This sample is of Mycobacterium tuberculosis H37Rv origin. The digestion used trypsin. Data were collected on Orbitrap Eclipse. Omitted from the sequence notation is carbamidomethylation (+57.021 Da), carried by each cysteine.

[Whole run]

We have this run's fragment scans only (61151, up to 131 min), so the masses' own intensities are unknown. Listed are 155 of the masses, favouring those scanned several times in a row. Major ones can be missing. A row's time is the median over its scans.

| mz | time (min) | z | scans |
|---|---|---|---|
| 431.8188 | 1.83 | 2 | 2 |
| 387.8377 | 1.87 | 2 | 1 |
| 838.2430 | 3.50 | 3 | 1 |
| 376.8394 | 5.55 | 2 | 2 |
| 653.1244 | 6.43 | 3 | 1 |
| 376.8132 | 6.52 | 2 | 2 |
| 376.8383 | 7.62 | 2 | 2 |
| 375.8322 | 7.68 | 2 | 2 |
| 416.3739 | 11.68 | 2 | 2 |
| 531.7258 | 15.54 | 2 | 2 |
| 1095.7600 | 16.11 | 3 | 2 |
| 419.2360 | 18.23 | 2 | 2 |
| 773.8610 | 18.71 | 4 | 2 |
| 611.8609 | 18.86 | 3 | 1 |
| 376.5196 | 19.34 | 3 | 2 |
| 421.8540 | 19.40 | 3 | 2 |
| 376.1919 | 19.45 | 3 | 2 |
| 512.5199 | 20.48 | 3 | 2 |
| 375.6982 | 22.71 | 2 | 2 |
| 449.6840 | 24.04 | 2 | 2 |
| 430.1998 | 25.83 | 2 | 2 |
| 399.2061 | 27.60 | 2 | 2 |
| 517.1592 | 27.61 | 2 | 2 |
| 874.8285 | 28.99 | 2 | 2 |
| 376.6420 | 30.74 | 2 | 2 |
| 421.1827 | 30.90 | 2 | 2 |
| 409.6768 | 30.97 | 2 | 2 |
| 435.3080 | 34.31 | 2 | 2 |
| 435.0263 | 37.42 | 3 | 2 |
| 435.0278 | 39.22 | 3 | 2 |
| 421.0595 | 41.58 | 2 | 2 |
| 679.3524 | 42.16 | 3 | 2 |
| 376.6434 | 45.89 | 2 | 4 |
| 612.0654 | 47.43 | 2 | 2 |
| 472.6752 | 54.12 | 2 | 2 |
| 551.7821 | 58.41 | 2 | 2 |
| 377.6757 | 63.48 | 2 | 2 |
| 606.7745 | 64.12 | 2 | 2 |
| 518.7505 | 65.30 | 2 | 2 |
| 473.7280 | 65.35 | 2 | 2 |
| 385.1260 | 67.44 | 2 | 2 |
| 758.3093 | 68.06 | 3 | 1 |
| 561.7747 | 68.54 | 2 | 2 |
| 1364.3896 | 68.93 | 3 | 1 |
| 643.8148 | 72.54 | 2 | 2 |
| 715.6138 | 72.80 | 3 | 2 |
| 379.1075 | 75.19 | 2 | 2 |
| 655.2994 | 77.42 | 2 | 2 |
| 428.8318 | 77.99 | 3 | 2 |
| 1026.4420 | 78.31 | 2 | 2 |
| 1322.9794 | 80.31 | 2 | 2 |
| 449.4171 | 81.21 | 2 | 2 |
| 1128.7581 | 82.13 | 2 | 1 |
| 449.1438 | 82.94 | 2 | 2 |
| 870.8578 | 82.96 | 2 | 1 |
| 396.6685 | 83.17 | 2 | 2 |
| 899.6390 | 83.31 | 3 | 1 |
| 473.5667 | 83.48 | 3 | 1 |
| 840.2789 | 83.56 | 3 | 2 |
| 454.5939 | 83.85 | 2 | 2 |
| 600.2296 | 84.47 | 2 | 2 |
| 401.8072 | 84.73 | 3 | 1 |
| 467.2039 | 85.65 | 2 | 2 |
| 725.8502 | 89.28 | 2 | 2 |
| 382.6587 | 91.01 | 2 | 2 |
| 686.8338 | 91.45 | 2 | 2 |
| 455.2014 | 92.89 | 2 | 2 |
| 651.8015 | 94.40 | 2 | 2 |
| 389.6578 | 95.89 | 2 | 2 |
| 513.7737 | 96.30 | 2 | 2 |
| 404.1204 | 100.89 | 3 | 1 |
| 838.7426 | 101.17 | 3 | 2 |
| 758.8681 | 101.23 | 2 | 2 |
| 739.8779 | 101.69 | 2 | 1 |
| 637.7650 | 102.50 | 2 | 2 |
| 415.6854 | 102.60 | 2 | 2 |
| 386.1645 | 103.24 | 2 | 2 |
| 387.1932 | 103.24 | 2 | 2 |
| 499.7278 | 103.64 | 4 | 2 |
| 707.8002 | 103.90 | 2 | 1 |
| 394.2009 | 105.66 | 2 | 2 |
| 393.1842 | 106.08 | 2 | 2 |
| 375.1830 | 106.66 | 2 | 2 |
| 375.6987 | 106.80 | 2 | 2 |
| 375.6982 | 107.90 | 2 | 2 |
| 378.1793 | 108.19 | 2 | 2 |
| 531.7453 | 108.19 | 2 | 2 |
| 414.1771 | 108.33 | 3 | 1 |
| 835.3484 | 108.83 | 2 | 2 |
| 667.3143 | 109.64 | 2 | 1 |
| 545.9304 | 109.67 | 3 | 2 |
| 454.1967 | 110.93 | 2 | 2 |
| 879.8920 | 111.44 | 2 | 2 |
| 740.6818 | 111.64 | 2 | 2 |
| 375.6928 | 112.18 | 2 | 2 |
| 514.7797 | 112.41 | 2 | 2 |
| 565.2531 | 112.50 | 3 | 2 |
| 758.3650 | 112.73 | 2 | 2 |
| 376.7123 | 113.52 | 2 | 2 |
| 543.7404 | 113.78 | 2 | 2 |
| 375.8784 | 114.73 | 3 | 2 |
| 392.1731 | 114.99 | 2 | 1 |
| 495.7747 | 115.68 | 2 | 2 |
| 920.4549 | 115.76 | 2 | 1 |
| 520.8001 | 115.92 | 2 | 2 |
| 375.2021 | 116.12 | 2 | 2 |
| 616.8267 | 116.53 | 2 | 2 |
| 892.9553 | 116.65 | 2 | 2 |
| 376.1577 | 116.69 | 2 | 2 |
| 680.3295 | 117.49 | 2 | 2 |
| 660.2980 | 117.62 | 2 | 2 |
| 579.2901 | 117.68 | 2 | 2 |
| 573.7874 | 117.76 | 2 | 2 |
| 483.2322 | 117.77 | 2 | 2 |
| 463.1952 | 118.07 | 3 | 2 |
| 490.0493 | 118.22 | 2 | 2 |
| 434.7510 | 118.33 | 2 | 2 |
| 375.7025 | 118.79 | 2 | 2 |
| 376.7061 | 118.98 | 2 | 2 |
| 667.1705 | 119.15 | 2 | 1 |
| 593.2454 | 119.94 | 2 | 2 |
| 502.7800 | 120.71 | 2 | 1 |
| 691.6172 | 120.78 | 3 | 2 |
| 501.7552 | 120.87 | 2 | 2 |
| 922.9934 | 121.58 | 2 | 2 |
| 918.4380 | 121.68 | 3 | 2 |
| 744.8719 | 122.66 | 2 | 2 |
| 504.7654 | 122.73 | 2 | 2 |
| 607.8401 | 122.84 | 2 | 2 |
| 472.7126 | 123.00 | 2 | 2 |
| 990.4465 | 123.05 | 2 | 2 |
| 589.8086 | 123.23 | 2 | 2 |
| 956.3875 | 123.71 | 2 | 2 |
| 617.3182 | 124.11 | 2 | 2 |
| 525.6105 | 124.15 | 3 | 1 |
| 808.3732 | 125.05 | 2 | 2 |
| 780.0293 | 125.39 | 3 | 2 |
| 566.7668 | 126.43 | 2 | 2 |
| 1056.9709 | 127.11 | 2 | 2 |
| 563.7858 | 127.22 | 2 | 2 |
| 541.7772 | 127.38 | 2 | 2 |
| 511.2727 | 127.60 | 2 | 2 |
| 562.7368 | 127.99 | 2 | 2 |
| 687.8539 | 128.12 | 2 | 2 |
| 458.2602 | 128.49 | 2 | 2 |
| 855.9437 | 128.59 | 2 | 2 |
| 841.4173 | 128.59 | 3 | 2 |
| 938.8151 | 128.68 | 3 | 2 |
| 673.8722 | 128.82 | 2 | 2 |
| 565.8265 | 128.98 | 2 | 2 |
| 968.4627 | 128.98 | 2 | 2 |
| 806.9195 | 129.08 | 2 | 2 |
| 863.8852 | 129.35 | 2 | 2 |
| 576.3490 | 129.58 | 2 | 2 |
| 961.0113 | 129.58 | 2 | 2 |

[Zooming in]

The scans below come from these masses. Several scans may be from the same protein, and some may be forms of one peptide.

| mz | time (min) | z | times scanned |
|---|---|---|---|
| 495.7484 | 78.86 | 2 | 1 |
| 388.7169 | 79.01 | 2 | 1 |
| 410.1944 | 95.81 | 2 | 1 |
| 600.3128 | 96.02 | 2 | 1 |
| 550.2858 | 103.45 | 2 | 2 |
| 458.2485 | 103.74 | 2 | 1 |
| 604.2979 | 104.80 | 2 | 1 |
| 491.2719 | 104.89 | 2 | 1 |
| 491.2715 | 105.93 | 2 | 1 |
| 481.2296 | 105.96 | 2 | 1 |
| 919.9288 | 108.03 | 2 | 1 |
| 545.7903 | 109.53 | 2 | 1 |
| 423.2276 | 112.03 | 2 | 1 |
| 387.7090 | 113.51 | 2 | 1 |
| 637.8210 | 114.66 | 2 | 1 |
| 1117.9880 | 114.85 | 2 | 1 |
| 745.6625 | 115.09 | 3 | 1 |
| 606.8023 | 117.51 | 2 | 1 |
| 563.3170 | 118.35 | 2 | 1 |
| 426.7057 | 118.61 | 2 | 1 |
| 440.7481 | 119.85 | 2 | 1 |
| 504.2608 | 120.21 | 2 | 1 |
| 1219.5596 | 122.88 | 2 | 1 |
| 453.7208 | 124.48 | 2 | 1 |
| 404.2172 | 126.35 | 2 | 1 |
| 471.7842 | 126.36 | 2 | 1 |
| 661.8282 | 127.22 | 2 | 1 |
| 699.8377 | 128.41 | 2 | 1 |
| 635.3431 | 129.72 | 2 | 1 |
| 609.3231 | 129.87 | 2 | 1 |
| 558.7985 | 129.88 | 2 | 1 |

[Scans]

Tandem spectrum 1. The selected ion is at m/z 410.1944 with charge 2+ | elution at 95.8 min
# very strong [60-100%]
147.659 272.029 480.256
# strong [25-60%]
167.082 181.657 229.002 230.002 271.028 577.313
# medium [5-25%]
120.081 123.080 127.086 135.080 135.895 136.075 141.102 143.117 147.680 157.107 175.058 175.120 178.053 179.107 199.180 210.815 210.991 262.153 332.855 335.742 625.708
Peak annotations: 175.120 y1 +R; 262.153 y2 +S; 480.256 y4 +AF; 577.313 y5 +P; 157.107 y1-18; 120.081 imm(F)
Best match: [-17.0265]-QMPAFSR
Estimated confidence: 95%

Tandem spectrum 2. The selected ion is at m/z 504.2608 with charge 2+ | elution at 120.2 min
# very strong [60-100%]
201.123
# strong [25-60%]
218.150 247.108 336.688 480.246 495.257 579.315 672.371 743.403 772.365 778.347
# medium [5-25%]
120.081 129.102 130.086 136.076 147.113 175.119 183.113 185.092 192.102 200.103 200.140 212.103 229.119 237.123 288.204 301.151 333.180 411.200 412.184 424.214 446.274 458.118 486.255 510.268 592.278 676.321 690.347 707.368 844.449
Peak annotations: 147.113 y1 +K; 218.150 y2 +A; 333.180 y3 +D; 480.246 y4 +F; 579.315 y5 +V; 707.368 y6 +Q; 301.151 b3 +QTA; 129.102 y1-18; 130.086 y1-17; 200.140 y2-18; 201.123 y2-17; 690.347 y6-17; 212.103 b2-18; 411.200 b4-18; 412.184 b4-17; 510.268 b5-18; 772.365 b7-18; 495.257 p-18^2; 200.103 AQ internal; 120.081 imm(F)
Best match: QTAQVFDAK
Estimated confidence: 99%

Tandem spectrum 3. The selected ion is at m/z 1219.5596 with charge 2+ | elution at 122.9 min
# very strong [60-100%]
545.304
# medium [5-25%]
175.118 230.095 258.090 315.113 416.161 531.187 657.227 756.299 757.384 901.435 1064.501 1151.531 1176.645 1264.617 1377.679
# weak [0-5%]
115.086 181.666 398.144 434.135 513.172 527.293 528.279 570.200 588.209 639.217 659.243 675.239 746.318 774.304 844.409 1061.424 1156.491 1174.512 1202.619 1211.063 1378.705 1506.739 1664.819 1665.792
Peak annotations: 175.118 y1 +R; 545.304 y5; 757.384 y7 +PD; 844.409 y8 +S; 901.435 y9 +G; 1064.501 y10 +Y; 1151.531 y11 +S; 1264.617 y12 +I; 1506.739 y14 +EL; 1664.819 y16 +GT; 258.090 b2 +PC; 315.113 b3 +G; 416.161 b4 +T; 531.187 b5 +D; 588.209 b6 +G; 675.239 b7 +S; 774.304 b8 +V; 1061.424 b11 +GTE; 1174.512 b12 +L; 527.293 y5-18; 528.279 y5-17; 398.144 b4-18; 513.172 b5-18; 570.200 b6-18; 657.227 b7-18; 756.299 b8-18; 1156.491 b12-18; 230.095 a2; 746.318 a8; 1211.063 p-17^2; 434.135 CGTD internal
Best match: PCGTDGSVGTELISYGSPDPSSVR
Estimated confidence: 99%

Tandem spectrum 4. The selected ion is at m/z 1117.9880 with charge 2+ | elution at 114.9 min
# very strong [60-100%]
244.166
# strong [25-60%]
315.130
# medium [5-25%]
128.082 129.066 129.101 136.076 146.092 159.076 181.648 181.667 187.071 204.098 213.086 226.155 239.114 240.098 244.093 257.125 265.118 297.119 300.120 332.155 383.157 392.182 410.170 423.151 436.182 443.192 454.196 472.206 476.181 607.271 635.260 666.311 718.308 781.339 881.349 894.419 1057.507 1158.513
Peak annotations: 244.166 y2 +PK; 666.311 y6; 781.339 y7 +D; 894.419 y8 +I; 187.071 b2 +AD; 315.130 b3 +Q; 443.192 b4 +Q; 129.101 y1-18; 226.155 y2-18; 297.119 b3-18; 159.076 a2; 213.086 PD internal; 244.093 DQ internal; 257.125 QQ internal; 265.118 YT internal; 300.120 PDS internal; 392.182 YID internal; 423.151 DYGS internal; 472.206 PDSTA internal; 136.076 imm(Y)
Best match: ADQQPDSTAYTYIDYGSDPK
Estimated confidence: 90%

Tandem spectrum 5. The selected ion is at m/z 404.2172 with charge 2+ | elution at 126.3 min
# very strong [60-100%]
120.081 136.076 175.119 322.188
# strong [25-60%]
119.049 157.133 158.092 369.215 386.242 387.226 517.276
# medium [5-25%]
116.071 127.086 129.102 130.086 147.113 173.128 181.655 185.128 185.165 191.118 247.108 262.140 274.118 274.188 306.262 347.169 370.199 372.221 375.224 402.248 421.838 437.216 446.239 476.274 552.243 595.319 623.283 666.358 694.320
Peak annotations: 147.113 y1 +K; 262.140 y2 +D; 375.224 y3 +L; 476.274 y4 +T; 129.102 y1-18; 130.086 y1-17; 322.188 y6-17^2; 369.215 b4-64; 372.221 p-64^2
Best match: M[+15.9949]ALTLDK
Estimated confidence: 99%
Probable second peptide in the scan: LAADDFR (2+), giving 175.119 y1; 185.128 b2; 437.216 y3; 552.243 y4; 623.283 y5; 694.320 y6

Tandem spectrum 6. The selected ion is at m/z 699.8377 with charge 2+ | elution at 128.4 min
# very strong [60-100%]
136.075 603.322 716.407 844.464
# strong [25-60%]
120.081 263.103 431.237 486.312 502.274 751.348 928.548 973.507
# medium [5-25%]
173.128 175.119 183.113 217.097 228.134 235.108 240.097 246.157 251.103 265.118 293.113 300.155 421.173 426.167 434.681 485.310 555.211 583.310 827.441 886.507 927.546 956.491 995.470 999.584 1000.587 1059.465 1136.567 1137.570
Peak annotations: 175.119 y1 +R; 246.157 y2 +A; 431.237 y4 +GQ; 502.274 y5 +A; 603.322 y6 +T; 716.407 y7 +L; 844.464 y8 +Q; 973.507 y9 +E; 1136.567 y10 +Y; 263.103 b2 +FD; 426.167 b3 +Y; 555.211 b4 +E; 827.441 y8-17; 235.108 a2; 265.118 YE-28 internal; 293.113 YE internal; 421.173 YEQ internal; 120.081 imm(F); 136.075 imm(Y); 1137.570 y10 M+1
Best match: FDYEQLTAGQAR
Estimated confidence: 99%

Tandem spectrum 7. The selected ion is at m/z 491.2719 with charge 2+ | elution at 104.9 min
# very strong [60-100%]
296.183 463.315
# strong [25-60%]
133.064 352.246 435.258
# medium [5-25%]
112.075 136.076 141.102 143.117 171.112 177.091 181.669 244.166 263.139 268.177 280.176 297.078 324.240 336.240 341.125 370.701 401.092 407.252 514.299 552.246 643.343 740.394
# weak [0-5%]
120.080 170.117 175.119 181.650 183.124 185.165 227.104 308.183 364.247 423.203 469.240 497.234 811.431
Peak annotations: 244.166 y2 +PK; 514.299 y6; 643.343 y7 +E; 740.394 y8 +P; 370.701 y8^2; 811.431 y9 +A; 171.112 b2 +VA; 143.117 a2
Best match: VAAPEAGAAPK
Estimated confidence: 90%

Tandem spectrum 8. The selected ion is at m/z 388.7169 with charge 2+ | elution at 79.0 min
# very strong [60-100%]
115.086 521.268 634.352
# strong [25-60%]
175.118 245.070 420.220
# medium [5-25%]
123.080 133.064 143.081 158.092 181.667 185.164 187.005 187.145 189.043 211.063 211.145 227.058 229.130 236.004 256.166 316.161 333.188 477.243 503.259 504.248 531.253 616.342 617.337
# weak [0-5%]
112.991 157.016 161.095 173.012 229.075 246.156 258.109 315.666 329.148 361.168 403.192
Peak annotations: 175.118 y1 +R; 333.188 y3 +TG; 420.220 y4 +S; 521.268 y5 +T; 634.352 y6 +L; 143.081 b2 +AA; 256.166 b3 +L; 158.092 y1-17; 316.161 y3-17; 403.192 y4-17; 503.259 y5-18; 616.342 y6-18; 115.086 a2
Best match: AALTSTGR
Estimated confidence: 99%

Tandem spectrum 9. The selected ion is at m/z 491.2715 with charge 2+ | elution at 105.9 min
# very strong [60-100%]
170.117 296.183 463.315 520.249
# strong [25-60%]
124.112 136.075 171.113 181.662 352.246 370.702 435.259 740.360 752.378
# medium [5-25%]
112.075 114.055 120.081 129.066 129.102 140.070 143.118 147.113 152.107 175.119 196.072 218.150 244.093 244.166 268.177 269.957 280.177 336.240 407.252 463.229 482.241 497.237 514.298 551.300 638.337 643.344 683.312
The same precursor as scan 7. The peaks in common include that scan's b2, y2, y6, y7 and y8^2.
Peak annotations: 147.113 y1 +K; 244.166 y2 +P; 514.298 y6; 643.344 y7 +E; 370.702 y8^2 +P; 171.113 b2 +VA; 129.102 y1-18; 143.118 a2
Best match: VAAPEAGAAPK
Estimated confidence: 90%

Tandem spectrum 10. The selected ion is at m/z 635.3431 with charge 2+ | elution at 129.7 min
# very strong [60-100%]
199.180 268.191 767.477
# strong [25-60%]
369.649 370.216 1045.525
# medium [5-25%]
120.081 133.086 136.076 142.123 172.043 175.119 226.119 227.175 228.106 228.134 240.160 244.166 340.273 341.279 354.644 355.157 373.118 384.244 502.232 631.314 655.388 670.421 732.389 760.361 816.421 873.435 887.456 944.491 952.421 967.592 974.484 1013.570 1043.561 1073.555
Peak annotations: 175.119 y1 +R; 816.421 y8; 887.456 y9 +A; 1073.555 y11 +SV
Best match: VPSVAGLDVDAAR
Estimated confidence: 90%

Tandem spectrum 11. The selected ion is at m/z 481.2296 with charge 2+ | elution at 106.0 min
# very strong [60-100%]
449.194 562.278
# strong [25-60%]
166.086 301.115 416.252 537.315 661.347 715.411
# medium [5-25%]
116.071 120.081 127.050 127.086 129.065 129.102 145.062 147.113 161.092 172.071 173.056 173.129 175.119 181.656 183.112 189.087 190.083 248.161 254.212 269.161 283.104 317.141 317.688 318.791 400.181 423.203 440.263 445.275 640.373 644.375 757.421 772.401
Peak annotations: 175.119 y1 +R; 449.194 y4 +GCG; 562.278 y5 +I; 661.347 y6 +V; 173.056 b2 +DG; 301.115 b3 +Q; 400.181 b4 +V; 283.104 b3-18; 145.062 a2
Best match: DGQVIGCGR
Estimated confidence: 99%

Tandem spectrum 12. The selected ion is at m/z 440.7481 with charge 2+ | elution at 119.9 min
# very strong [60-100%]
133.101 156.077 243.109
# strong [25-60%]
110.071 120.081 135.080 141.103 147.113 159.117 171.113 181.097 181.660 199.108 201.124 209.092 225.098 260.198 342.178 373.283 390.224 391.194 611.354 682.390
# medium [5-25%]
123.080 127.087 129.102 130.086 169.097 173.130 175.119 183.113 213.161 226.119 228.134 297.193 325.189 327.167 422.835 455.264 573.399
Peak annotations: 156.077 y1 +H; 243.109 y2 +S; 342.178 y3 +V; 455.264 y4 +I; 228.134 y4^2; 611.354 y6 +GV; 682.390 y7 +A; 390.224 y8^2 +P; 199.108 b2 +TP; 327.167 b4 +AG; 225.098 y2-18; 181.097 b2-18; 171.113 a2; 141.103 PA-28 internal; 169.097 PA internal; 213.161 VI internal; 226.119 PAG internal; 325.189 PAGV internal; 110.071 imm(H)
Best match: TPAGVIVSH
Estimated confidence: 99%

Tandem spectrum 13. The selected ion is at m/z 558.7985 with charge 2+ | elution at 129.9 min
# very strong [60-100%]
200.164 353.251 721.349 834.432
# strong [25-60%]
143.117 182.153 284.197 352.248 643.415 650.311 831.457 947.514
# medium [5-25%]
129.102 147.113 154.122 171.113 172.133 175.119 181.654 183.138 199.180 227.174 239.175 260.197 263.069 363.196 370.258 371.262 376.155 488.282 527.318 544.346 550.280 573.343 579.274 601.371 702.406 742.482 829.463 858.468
Peak annotations: 175.119 y1 +R; 488.282 y4 +EAI; 601.371 y5 +I; 702.406 y6 +T; 831.457 y7 +E; 550.280 p-17^2
Best match: DGIETIEAIR
Estimated confidence: 90%

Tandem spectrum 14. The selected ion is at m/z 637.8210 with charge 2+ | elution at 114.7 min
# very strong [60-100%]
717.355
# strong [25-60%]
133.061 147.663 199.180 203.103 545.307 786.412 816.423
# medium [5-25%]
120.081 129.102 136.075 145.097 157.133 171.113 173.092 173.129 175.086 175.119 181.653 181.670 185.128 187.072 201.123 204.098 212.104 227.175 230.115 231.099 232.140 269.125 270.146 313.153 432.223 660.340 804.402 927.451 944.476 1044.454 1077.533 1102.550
Peak annotations: 175.119 y1 +R; 232.140 y2 +G; 432.223 y4 +AE; 545.307 y5 +L; 660.340 y6 +D; 717.355 y7 +G; 816.423 y8 +V; 944.476 y9 +Q; 1102.550 y11 +GT; 173.092 b2 +AT; 230.115 b3 +G; 927.451 y9-17; 212.104 b3-18; 313.153 b4-18; 145.097 a2; 157.133 LA-28 internal; 185.128 LA internal; 187.072 EG internal
Best match: ATGTQVGDLAEGR
Estimated confidence: 99%

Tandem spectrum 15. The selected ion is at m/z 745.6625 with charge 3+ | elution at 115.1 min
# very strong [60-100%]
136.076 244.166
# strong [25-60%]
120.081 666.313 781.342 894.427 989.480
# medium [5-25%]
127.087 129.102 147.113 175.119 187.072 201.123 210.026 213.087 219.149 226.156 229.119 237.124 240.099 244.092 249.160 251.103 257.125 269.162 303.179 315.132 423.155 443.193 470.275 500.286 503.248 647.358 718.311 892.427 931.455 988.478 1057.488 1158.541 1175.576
Same neutral mass as scan 4, at another charge and at about the same time. The peaks in common include scan 4's b2, b3, b4, y2, y6, y7 and y8.
Peak annotations: 147.113 y1 +K; 244.166 y2 +P; 503.248 y5 +GSD; 666.313 y6 +Y; 781.342 y7 +D; 894.427 y8 +I; 1057.488 y9 +Y; 1158.541 y10 +T; 187.072 b2 +AD; 315.132 b3 +Q; 443.193 b4 +Q; 129.102 y1-18; 226.156 y2-18; 201.123 ID-28 internal; 213.087 PD internal; 229.119 ID internal; 244.092 DQ internal; 257.125 QQ internal; 423.155 DYGS internal; 136.076 imm(Y)
Best match: ADQQPDSTAYTYIDYGSDPK
Estimated confidence: 99%

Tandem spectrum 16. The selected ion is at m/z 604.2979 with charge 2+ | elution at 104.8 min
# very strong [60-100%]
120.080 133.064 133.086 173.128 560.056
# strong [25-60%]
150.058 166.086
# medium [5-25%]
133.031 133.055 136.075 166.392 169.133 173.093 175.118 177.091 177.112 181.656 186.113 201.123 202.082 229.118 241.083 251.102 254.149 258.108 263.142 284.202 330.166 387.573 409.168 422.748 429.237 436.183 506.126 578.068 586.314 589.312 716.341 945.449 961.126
Peak annotations: 150.058 y1 +M; 263.142 y2 +I; 201.123 b2 +TV; 330.166 b3 +E; 429.237 b4 +V; 716.341 b7 +TAD; 945.449 b10 +AAS; 173.128 a2; 258.108 ADA internal
Best match: TVEVTADAASIM
Estimated confidence: 99%

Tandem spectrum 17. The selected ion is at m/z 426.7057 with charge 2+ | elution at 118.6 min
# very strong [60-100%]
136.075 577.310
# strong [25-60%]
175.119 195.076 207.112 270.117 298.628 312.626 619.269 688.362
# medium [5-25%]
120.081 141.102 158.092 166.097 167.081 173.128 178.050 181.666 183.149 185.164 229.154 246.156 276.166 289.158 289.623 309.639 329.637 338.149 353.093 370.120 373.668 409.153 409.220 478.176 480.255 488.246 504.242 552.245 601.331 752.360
Compared with scan 1, this peptide measures about 33.02 Da heavier. Shared peaks include that scan's y1, y4 and y5.
Peak annotations: 175.119 y1 +R; 409.220 y3 +FS; 480.255 y4 +A; 577.310 y5 +P; 289.158 y5^2; 158.092 y1-17; 120.081 imm(F)
Best match: QM[+15.9949]PAFSR
Estimated confidence: 99%

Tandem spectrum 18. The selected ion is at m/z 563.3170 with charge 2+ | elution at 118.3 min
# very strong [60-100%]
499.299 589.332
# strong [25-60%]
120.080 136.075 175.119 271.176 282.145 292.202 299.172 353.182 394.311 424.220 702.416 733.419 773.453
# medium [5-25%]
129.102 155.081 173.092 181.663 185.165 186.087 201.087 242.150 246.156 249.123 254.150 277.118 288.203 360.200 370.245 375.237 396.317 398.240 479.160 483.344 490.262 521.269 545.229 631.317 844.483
Peak annotations: 175.119 y1 +R; 375.237 y3 +TV; 490.262 y4 +D; 589.332 y5 +V; 702.416 y6 +I; 773.453 y7 +A; 844.483 y8 +A; 282.145 b3 +[-17.0265]-QAV; 353.182 b4 +A; 424.220 b5 +A; 155.081 a2; 254.150 a3; 242.150 AVA internal
Best match: [-17.0265]-QAVAAIVDTVR
Estimated confidence: 99%

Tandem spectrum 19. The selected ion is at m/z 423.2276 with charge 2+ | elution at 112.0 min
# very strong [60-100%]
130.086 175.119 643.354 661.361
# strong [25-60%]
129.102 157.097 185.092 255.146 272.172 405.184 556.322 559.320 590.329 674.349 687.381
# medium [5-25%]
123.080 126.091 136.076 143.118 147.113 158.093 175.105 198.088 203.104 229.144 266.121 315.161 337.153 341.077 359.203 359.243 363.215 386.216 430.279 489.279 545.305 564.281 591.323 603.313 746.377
Peak annotations: 175.119 y1 +R; 359.243 y3 +IA; 430.279 y4 +A; 559.320 y5 +E; 687.381 y7 +GA; 158.093 y1-17; 198.088 b3-18
Best match: ASGAEAIAR
Estimated confidence: 98%

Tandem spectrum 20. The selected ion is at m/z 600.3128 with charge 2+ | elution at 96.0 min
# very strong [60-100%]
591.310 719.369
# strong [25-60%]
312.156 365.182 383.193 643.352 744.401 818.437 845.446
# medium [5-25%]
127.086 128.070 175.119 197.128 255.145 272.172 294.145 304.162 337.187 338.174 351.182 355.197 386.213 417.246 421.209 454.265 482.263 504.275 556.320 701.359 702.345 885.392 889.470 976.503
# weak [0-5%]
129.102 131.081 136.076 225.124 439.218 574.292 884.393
Peak annotations: -
Best match: unassigned

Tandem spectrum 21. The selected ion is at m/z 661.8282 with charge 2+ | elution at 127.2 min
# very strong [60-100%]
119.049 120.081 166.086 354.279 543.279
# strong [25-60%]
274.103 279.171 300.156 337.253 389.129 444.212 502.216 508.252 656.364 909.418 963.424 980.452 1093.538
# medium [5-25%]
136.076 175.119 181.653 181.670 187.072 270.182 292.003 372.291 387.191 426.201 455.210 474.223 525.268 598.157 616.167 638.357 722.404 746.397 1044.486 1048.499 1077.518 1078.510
Peak annotations: 166.086 y1 +F; 279.171 y2 +L; 274.103 b3 +TGD; 387.191 b4 +L; 444.212 b5 +G; 543.279 b6 +V; 656.364 b7 +I; 1044.486 b11; 426.201 b5-18; 525.268 b6-18; 638.357 b7-18; 187.072 GE internal; 270.182 LGV internal; 300.156 GEL internal; 389.129 SDGE internal; 120.081 imm(F)
Best match: TGDLGVISDGELF
Estimated confidence: 99%

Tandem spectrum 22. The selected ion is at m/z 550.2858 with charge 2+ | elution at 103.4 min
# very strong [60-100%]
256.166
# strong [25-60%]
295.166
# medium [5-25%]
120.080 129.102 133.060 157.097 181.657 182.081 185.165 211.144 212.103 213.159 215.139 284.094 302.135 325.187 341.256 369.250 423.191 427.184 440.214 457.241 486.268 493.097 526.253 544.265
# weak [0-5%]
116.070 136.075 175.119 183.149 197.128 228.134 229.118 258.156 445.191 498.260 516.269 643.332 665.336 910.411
Peak annotations: 133.060 y1 +N; 457.241 y4 +PNL; 445.191 b4; 544.265 b5 +V; 643.332 b6 +V; 228.134 y2-18; 229.118 y2-17; 440.214 y4-17; 427.184 b4-18; 526.253 b5-18; 215.139 a2; 516.269 a5
Best match: ELSDVVPNLN
Estimated confidence: 90%

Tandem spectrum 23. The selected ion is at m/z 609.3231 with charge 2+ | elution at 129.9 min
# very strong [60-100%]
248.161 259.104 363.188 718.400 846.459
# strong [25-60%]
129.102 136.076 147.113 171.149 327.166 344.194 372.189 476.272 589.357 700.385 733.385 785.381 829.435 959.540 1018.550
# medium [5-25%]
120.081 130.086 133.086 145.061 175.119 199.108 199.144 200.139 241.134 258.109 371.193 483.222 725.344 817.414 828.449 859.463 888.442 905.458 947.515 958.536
Peak annotations: 147.113 y1 +K; 248.161 y2 +T; 363.188 y3 +D; 476.272 y4 +I; 589.357 y5 +L; 718.400 y6 +E; 846.459 y7 +Q; 959.540 y8 +L; 145.061 b2 +SG; 259.104 b3 +N; 372.189 b4 +L; 129.102 y1-18; 130.086 y1-17; 700.385 y6-18; 828.449 y7-18; 829.435 y7-17; 483.222 b5-17; 725.344 b7-17; 344.194 a4; 258.109 QE internal; 371.193 LQE internal
Best match: SGNLQELIDTK
Estimated confidence: 99%

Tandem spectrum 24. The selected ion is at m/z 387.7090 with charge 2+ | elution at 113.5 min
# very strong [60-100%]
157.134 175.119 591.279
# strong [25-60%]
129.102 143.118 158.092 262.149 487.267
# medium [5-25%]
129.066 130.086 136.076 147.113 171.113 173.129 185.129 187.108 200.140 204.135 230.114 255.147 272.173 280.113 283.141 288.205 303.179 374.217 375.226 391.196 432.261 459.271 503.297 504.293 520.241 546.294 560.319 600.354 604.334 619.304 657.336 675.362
Peak annotations: 175.119 y1 +R; 272.173 y2 +P; 487.267 y5 +GSA; 600.354 y6 +L; 158.092 y1-17; 255.147 y2-17
Best match: SSLGSAPR
Estimated confidence: 95%

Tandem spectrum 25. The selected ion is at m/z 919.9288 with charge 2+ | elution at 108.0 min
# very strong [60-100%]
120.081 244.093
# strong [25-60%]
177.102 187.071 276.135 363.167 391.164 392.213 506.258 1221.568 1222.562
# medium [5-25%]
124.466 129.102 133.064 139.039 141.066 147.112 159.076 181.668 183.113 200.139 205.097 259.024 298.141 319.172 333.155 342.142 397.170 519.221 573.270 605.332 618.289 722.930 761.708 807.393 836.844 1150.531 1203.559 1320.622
Peak annotations: 147.112 y1 +K; 392.213 y4 +SSA; 506.258 y5 +N; 605.332 y6 +V; 1150.531 y11; 1221.568 y12 +A; 1320.622 y13 +V; 187.071 b2 +DA; 244.093 b3 +G; 391.164 b4 +F; 519.221 b5 +Q; 618.289 b6 +V; 129.102 y1-18; 200.139 y2-18; 1203.559 y12-18; 159.076 a2; 363.167 a4; 177.102 GF-28 internal; 205.097 GF internal; 276.135 FQ internal; 333.155 GFQ internal; 120.081 imm(F); 1222.562 y12 M+1
Best match: DAGFQVADQTNSVNSSAK
Estimated confidence: 99%

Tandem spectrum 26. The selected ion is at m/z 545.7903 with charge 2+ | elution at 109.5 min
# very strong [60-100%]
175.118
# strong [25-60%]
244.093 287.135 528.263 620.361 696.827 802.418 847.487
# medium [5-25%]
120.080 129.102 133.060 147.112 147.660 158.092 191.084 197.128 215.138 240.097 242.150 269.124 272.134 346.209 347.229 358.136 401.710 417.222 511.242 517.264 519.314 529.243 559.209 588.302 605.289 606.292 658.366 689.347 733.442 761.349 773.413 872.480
Peak annotations: 147.112 y1 +K; 347.229 y3 +SI; 519.314 y5 +TA; 620.361 y6 +T; 733.442 y7 +I; 847.487 y8 +N; 244.093 b2 +DQ; 358.136 b3 +N; 129.102 y1-18
Best match: DQNITTASIK
Estimated confidence: 99%

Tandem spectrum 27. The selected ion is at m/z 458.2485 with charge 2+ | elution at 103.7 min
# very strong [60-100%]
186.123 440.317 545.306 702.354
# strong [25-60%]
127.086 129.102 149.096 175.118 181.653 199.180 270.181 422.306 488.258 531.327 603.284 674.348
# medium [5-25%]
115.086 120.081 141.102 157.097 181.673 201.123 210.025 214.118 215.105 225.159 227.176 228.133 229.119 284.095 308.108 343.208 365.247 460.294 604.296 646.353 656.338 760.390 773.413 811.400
Peak annotations: 175.118 y1 +R; 343.208 y3 +PA; 545.306 y5 +TT; 674.348 y6 +E; 773.413 y7 +V; 214.118 y4-17^2; 656.338 y6-18; 115.086 a2
Best match: AAVETTPAR
Estimated confidence: 90%

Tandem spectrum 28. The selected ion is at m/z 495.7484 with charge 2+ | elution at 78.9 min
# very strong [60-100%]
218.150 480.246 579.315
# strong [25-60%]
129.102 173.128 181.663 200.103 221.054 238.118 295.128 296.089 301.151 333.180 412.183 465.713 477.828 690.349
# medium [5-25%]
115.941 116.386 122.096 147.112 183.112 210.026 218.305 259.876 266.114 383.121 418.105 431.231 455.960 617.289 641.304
Against scan 2, this peptide measures about 17.02 Da lighter. The peaks in common include scan 2's y1, y2, y3, y4 and y5.
Peak annotations: 147.112 y1 +K; 218.150 y2 +A; 333.180 y3 +D; 480.246 y4 +F; 579.315 y5 +V; 412.183 b4; 129.102 y1-18; 690.349 y6-17; 431.231 y8-18^2; 266.114 b3-18; 200.103 AQ internal; 301.151 TAQ internal
Best match: [-17.0265]-QTAQVFDAK
Estimated confidence: 99%

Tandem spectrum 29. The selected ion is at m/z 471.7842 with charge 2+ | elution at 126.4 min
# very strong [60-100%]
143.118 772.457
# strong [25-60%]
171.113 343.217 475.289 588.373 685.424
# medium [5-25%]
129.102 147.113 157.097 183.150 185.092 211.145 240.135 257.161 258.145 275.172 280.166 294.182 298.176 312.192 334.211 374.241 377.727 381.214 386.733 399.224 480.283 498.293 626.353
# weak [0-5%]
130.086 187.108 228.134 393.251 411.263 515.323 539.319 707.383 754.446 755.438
Peak annotations: 147.113 y1 +K; 275.172 y2 +Q; 374.241 y3 +V; 475.289 y4 +T; 588.373 y5 +L; 685.424 y6 +P; 343.217 y6^2; 772.457 y7 +S; 386.733 y7^2; 171.113 b2 +AV; 258.145 b3 +S; 129.102 y1-18; 130.086 y1-17; 257.161 y2-18; 334.211 y6-18^2; 754.446 y7-18; 755.438 y7-17; 377.727 y7-18^2; 240.135 b3-18; 143.118 a2; 157.097 SP-28 internal; 183.150 PL-28 internal; 185.092 SP internal; 187.108 VS internal; 211.145 PL internal; 228.134 VQ internal; 280.166 SPL-18 internal; 294.182 PLT-18 internal; 298.176 SPL internal; 312.192 PLT internal; 399.224 SPLT internal; 411.263 PLTV internal; 539.319 PLTVQ internal
Best match: AVSPLTVQK
Estimated confidence: 99%

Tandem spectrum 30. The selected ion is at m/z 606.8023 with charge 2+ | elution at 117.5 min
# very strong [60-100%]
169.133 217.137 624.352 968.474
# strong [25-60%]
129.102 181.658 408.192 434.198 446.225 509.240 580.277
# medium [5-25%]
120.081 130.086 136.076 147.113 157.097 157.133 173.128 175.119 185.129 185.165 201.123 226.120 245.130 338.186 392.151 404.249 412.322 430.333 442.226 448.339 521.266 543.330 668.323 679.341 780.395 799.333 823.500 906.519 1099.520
Peak annotations: 147.113 y1 +K; 408.192 y3 +CT; 509.240 y4 +T; 580.277 y5 +A; 679.341 y6 +V; 780.395 y7 +T; 968.474 y9 +ST; 1099.520 y10 +M; 245.130 b2 +IM; 129.102 y1-18; 130.086 y1-17; 217.137 a2
Best match: IMSTTVATCTK
Estimated confidence: 99%

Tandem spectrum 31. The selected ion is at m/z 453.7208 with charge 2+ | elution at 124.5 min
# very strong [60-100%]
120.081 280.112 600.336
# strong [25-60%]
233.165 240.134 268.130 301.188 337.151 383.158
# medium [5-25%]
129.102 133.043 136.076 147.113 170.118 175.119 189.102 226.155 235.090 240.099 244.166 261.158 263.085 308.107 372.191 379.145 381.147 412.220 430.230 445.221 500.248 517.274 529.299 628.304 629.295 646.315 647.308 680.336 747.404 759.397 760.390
Peak annotations: -
Best match: no confident match

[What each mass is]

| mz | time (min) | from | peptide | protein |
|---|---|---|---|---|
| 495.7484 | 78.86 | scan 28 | [-17.0265]-QTAQVFDAK | fadD26 |
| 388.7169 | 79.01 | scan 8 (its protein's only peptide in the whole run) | AALTSTGR | tcrY (rests on one peptide) |
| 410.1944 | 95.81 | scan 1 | [-17.0265]-QMPAFSR | fadD26 |
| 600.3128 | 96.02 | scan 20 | unknown | - |
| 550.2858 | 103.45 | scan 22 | ELSDVVPNLN | trxA |
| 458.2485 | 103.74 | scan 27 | AAVETTPAR | ponA2 |
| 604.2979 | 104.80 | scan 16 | TVEVTADAASIM | TB18.5 |
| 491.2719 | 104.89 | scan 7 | VAAPEAGAAPK | fadD26 |
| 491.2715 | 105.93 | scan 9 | VAAPEAGAAPK | fadD26 |
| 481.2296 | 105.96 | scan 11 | DGQVIGCGR | HNH nuclease domain-containing protein (O06798) |
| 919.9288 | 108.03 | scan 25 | DAGFQVADQTNSVNSSAK | ponA2 |
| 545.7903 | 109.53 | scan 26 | DQNITTASIK | Secreted protein (O05592) |
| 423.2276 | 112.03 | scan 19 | ASGAEAIAR | kasB |
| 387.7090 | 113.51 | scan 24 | SSLGSAPR | mbtD |
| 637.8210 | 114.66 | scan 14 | ATGTQVGDLAEGR | kasB |
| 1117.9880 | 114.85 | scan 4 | ADQQPDSTAYTYIDYGSDPK | fadD26 |
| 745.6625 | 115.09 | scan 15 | ADQQPDSTAYTYIDYGSDPK | fadD26 |
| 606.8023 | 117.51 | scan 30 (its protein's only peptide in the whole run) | IMSTTVATCTK | Conserved protein (P71737) (rests on one peptide) |
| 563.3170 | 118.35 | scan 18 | [-17.0265]-QAVAAIVDTVR | mbtD |
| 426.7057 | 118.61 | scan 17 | QM[+15.9949]PAFSR | fadD26 |
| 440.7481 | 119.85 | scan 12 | TPAGVIVSH | fadD26 |
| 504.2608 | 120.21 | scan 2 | QTAQVFDAK | fadD26 |
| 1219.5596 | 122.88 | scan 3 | PCGTDGSVGTELISYGSPDPSSVR | fadD26 |
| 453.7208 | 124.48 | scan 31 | unknown | - |
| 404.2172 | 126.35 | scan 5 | M[+15.9949]ALTLDK | ponA2 |
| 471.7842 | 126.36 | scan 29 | AVSPLTVQK | kasB |
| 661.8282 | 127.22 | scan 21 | TGDLGVISDGELF | fadD26 |
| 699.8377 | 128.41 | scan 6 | FDYEQLTAGQAR | fadD26 |
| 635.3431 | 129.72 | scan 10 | VPSVAGLDVDAAR | ponA2 |
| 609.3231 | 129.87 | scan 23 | SGNLQELIDTK | tal |
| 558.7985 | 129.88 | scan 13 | DGIETIEAIR | metH |

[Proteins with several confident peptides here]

- Scans 1, 2, 3, 4, 6, 7, 9, 12, 15, 17, 21 and 28: 8 peptides of Long-chain-fatty-acid--AMP ligase FadD26 (fadD26, P9WQ43). These scans cover residues 16-35, 156-162, 179-187, 338-348, 352-387, 422-430 and 446-458 of its 583 residues.
- Scans 5, 10, 25 and 27: 4 peptides of Murein polymerase (ponA2, A0A5R1Z6W3). These scans cover residues 158-166, 173-179, 703-715 and 720-737 of its 810 residues.
- Scans 14, 19 and 29: 3 peptides of 3-oxoacyl-[acyl-carrier-protein] synthase 2 (kasB, P9WQD7). These scans cover residues 135-143, 171-179 and 312-324 of its 417 residues.
- Scans 18 and 24: 2 peptides of Polyketide synthetase MbtD (Polyketide synthase) (mbtD, P71719). These scans cover residues 89-96 and 268-278 of its 1004 residues.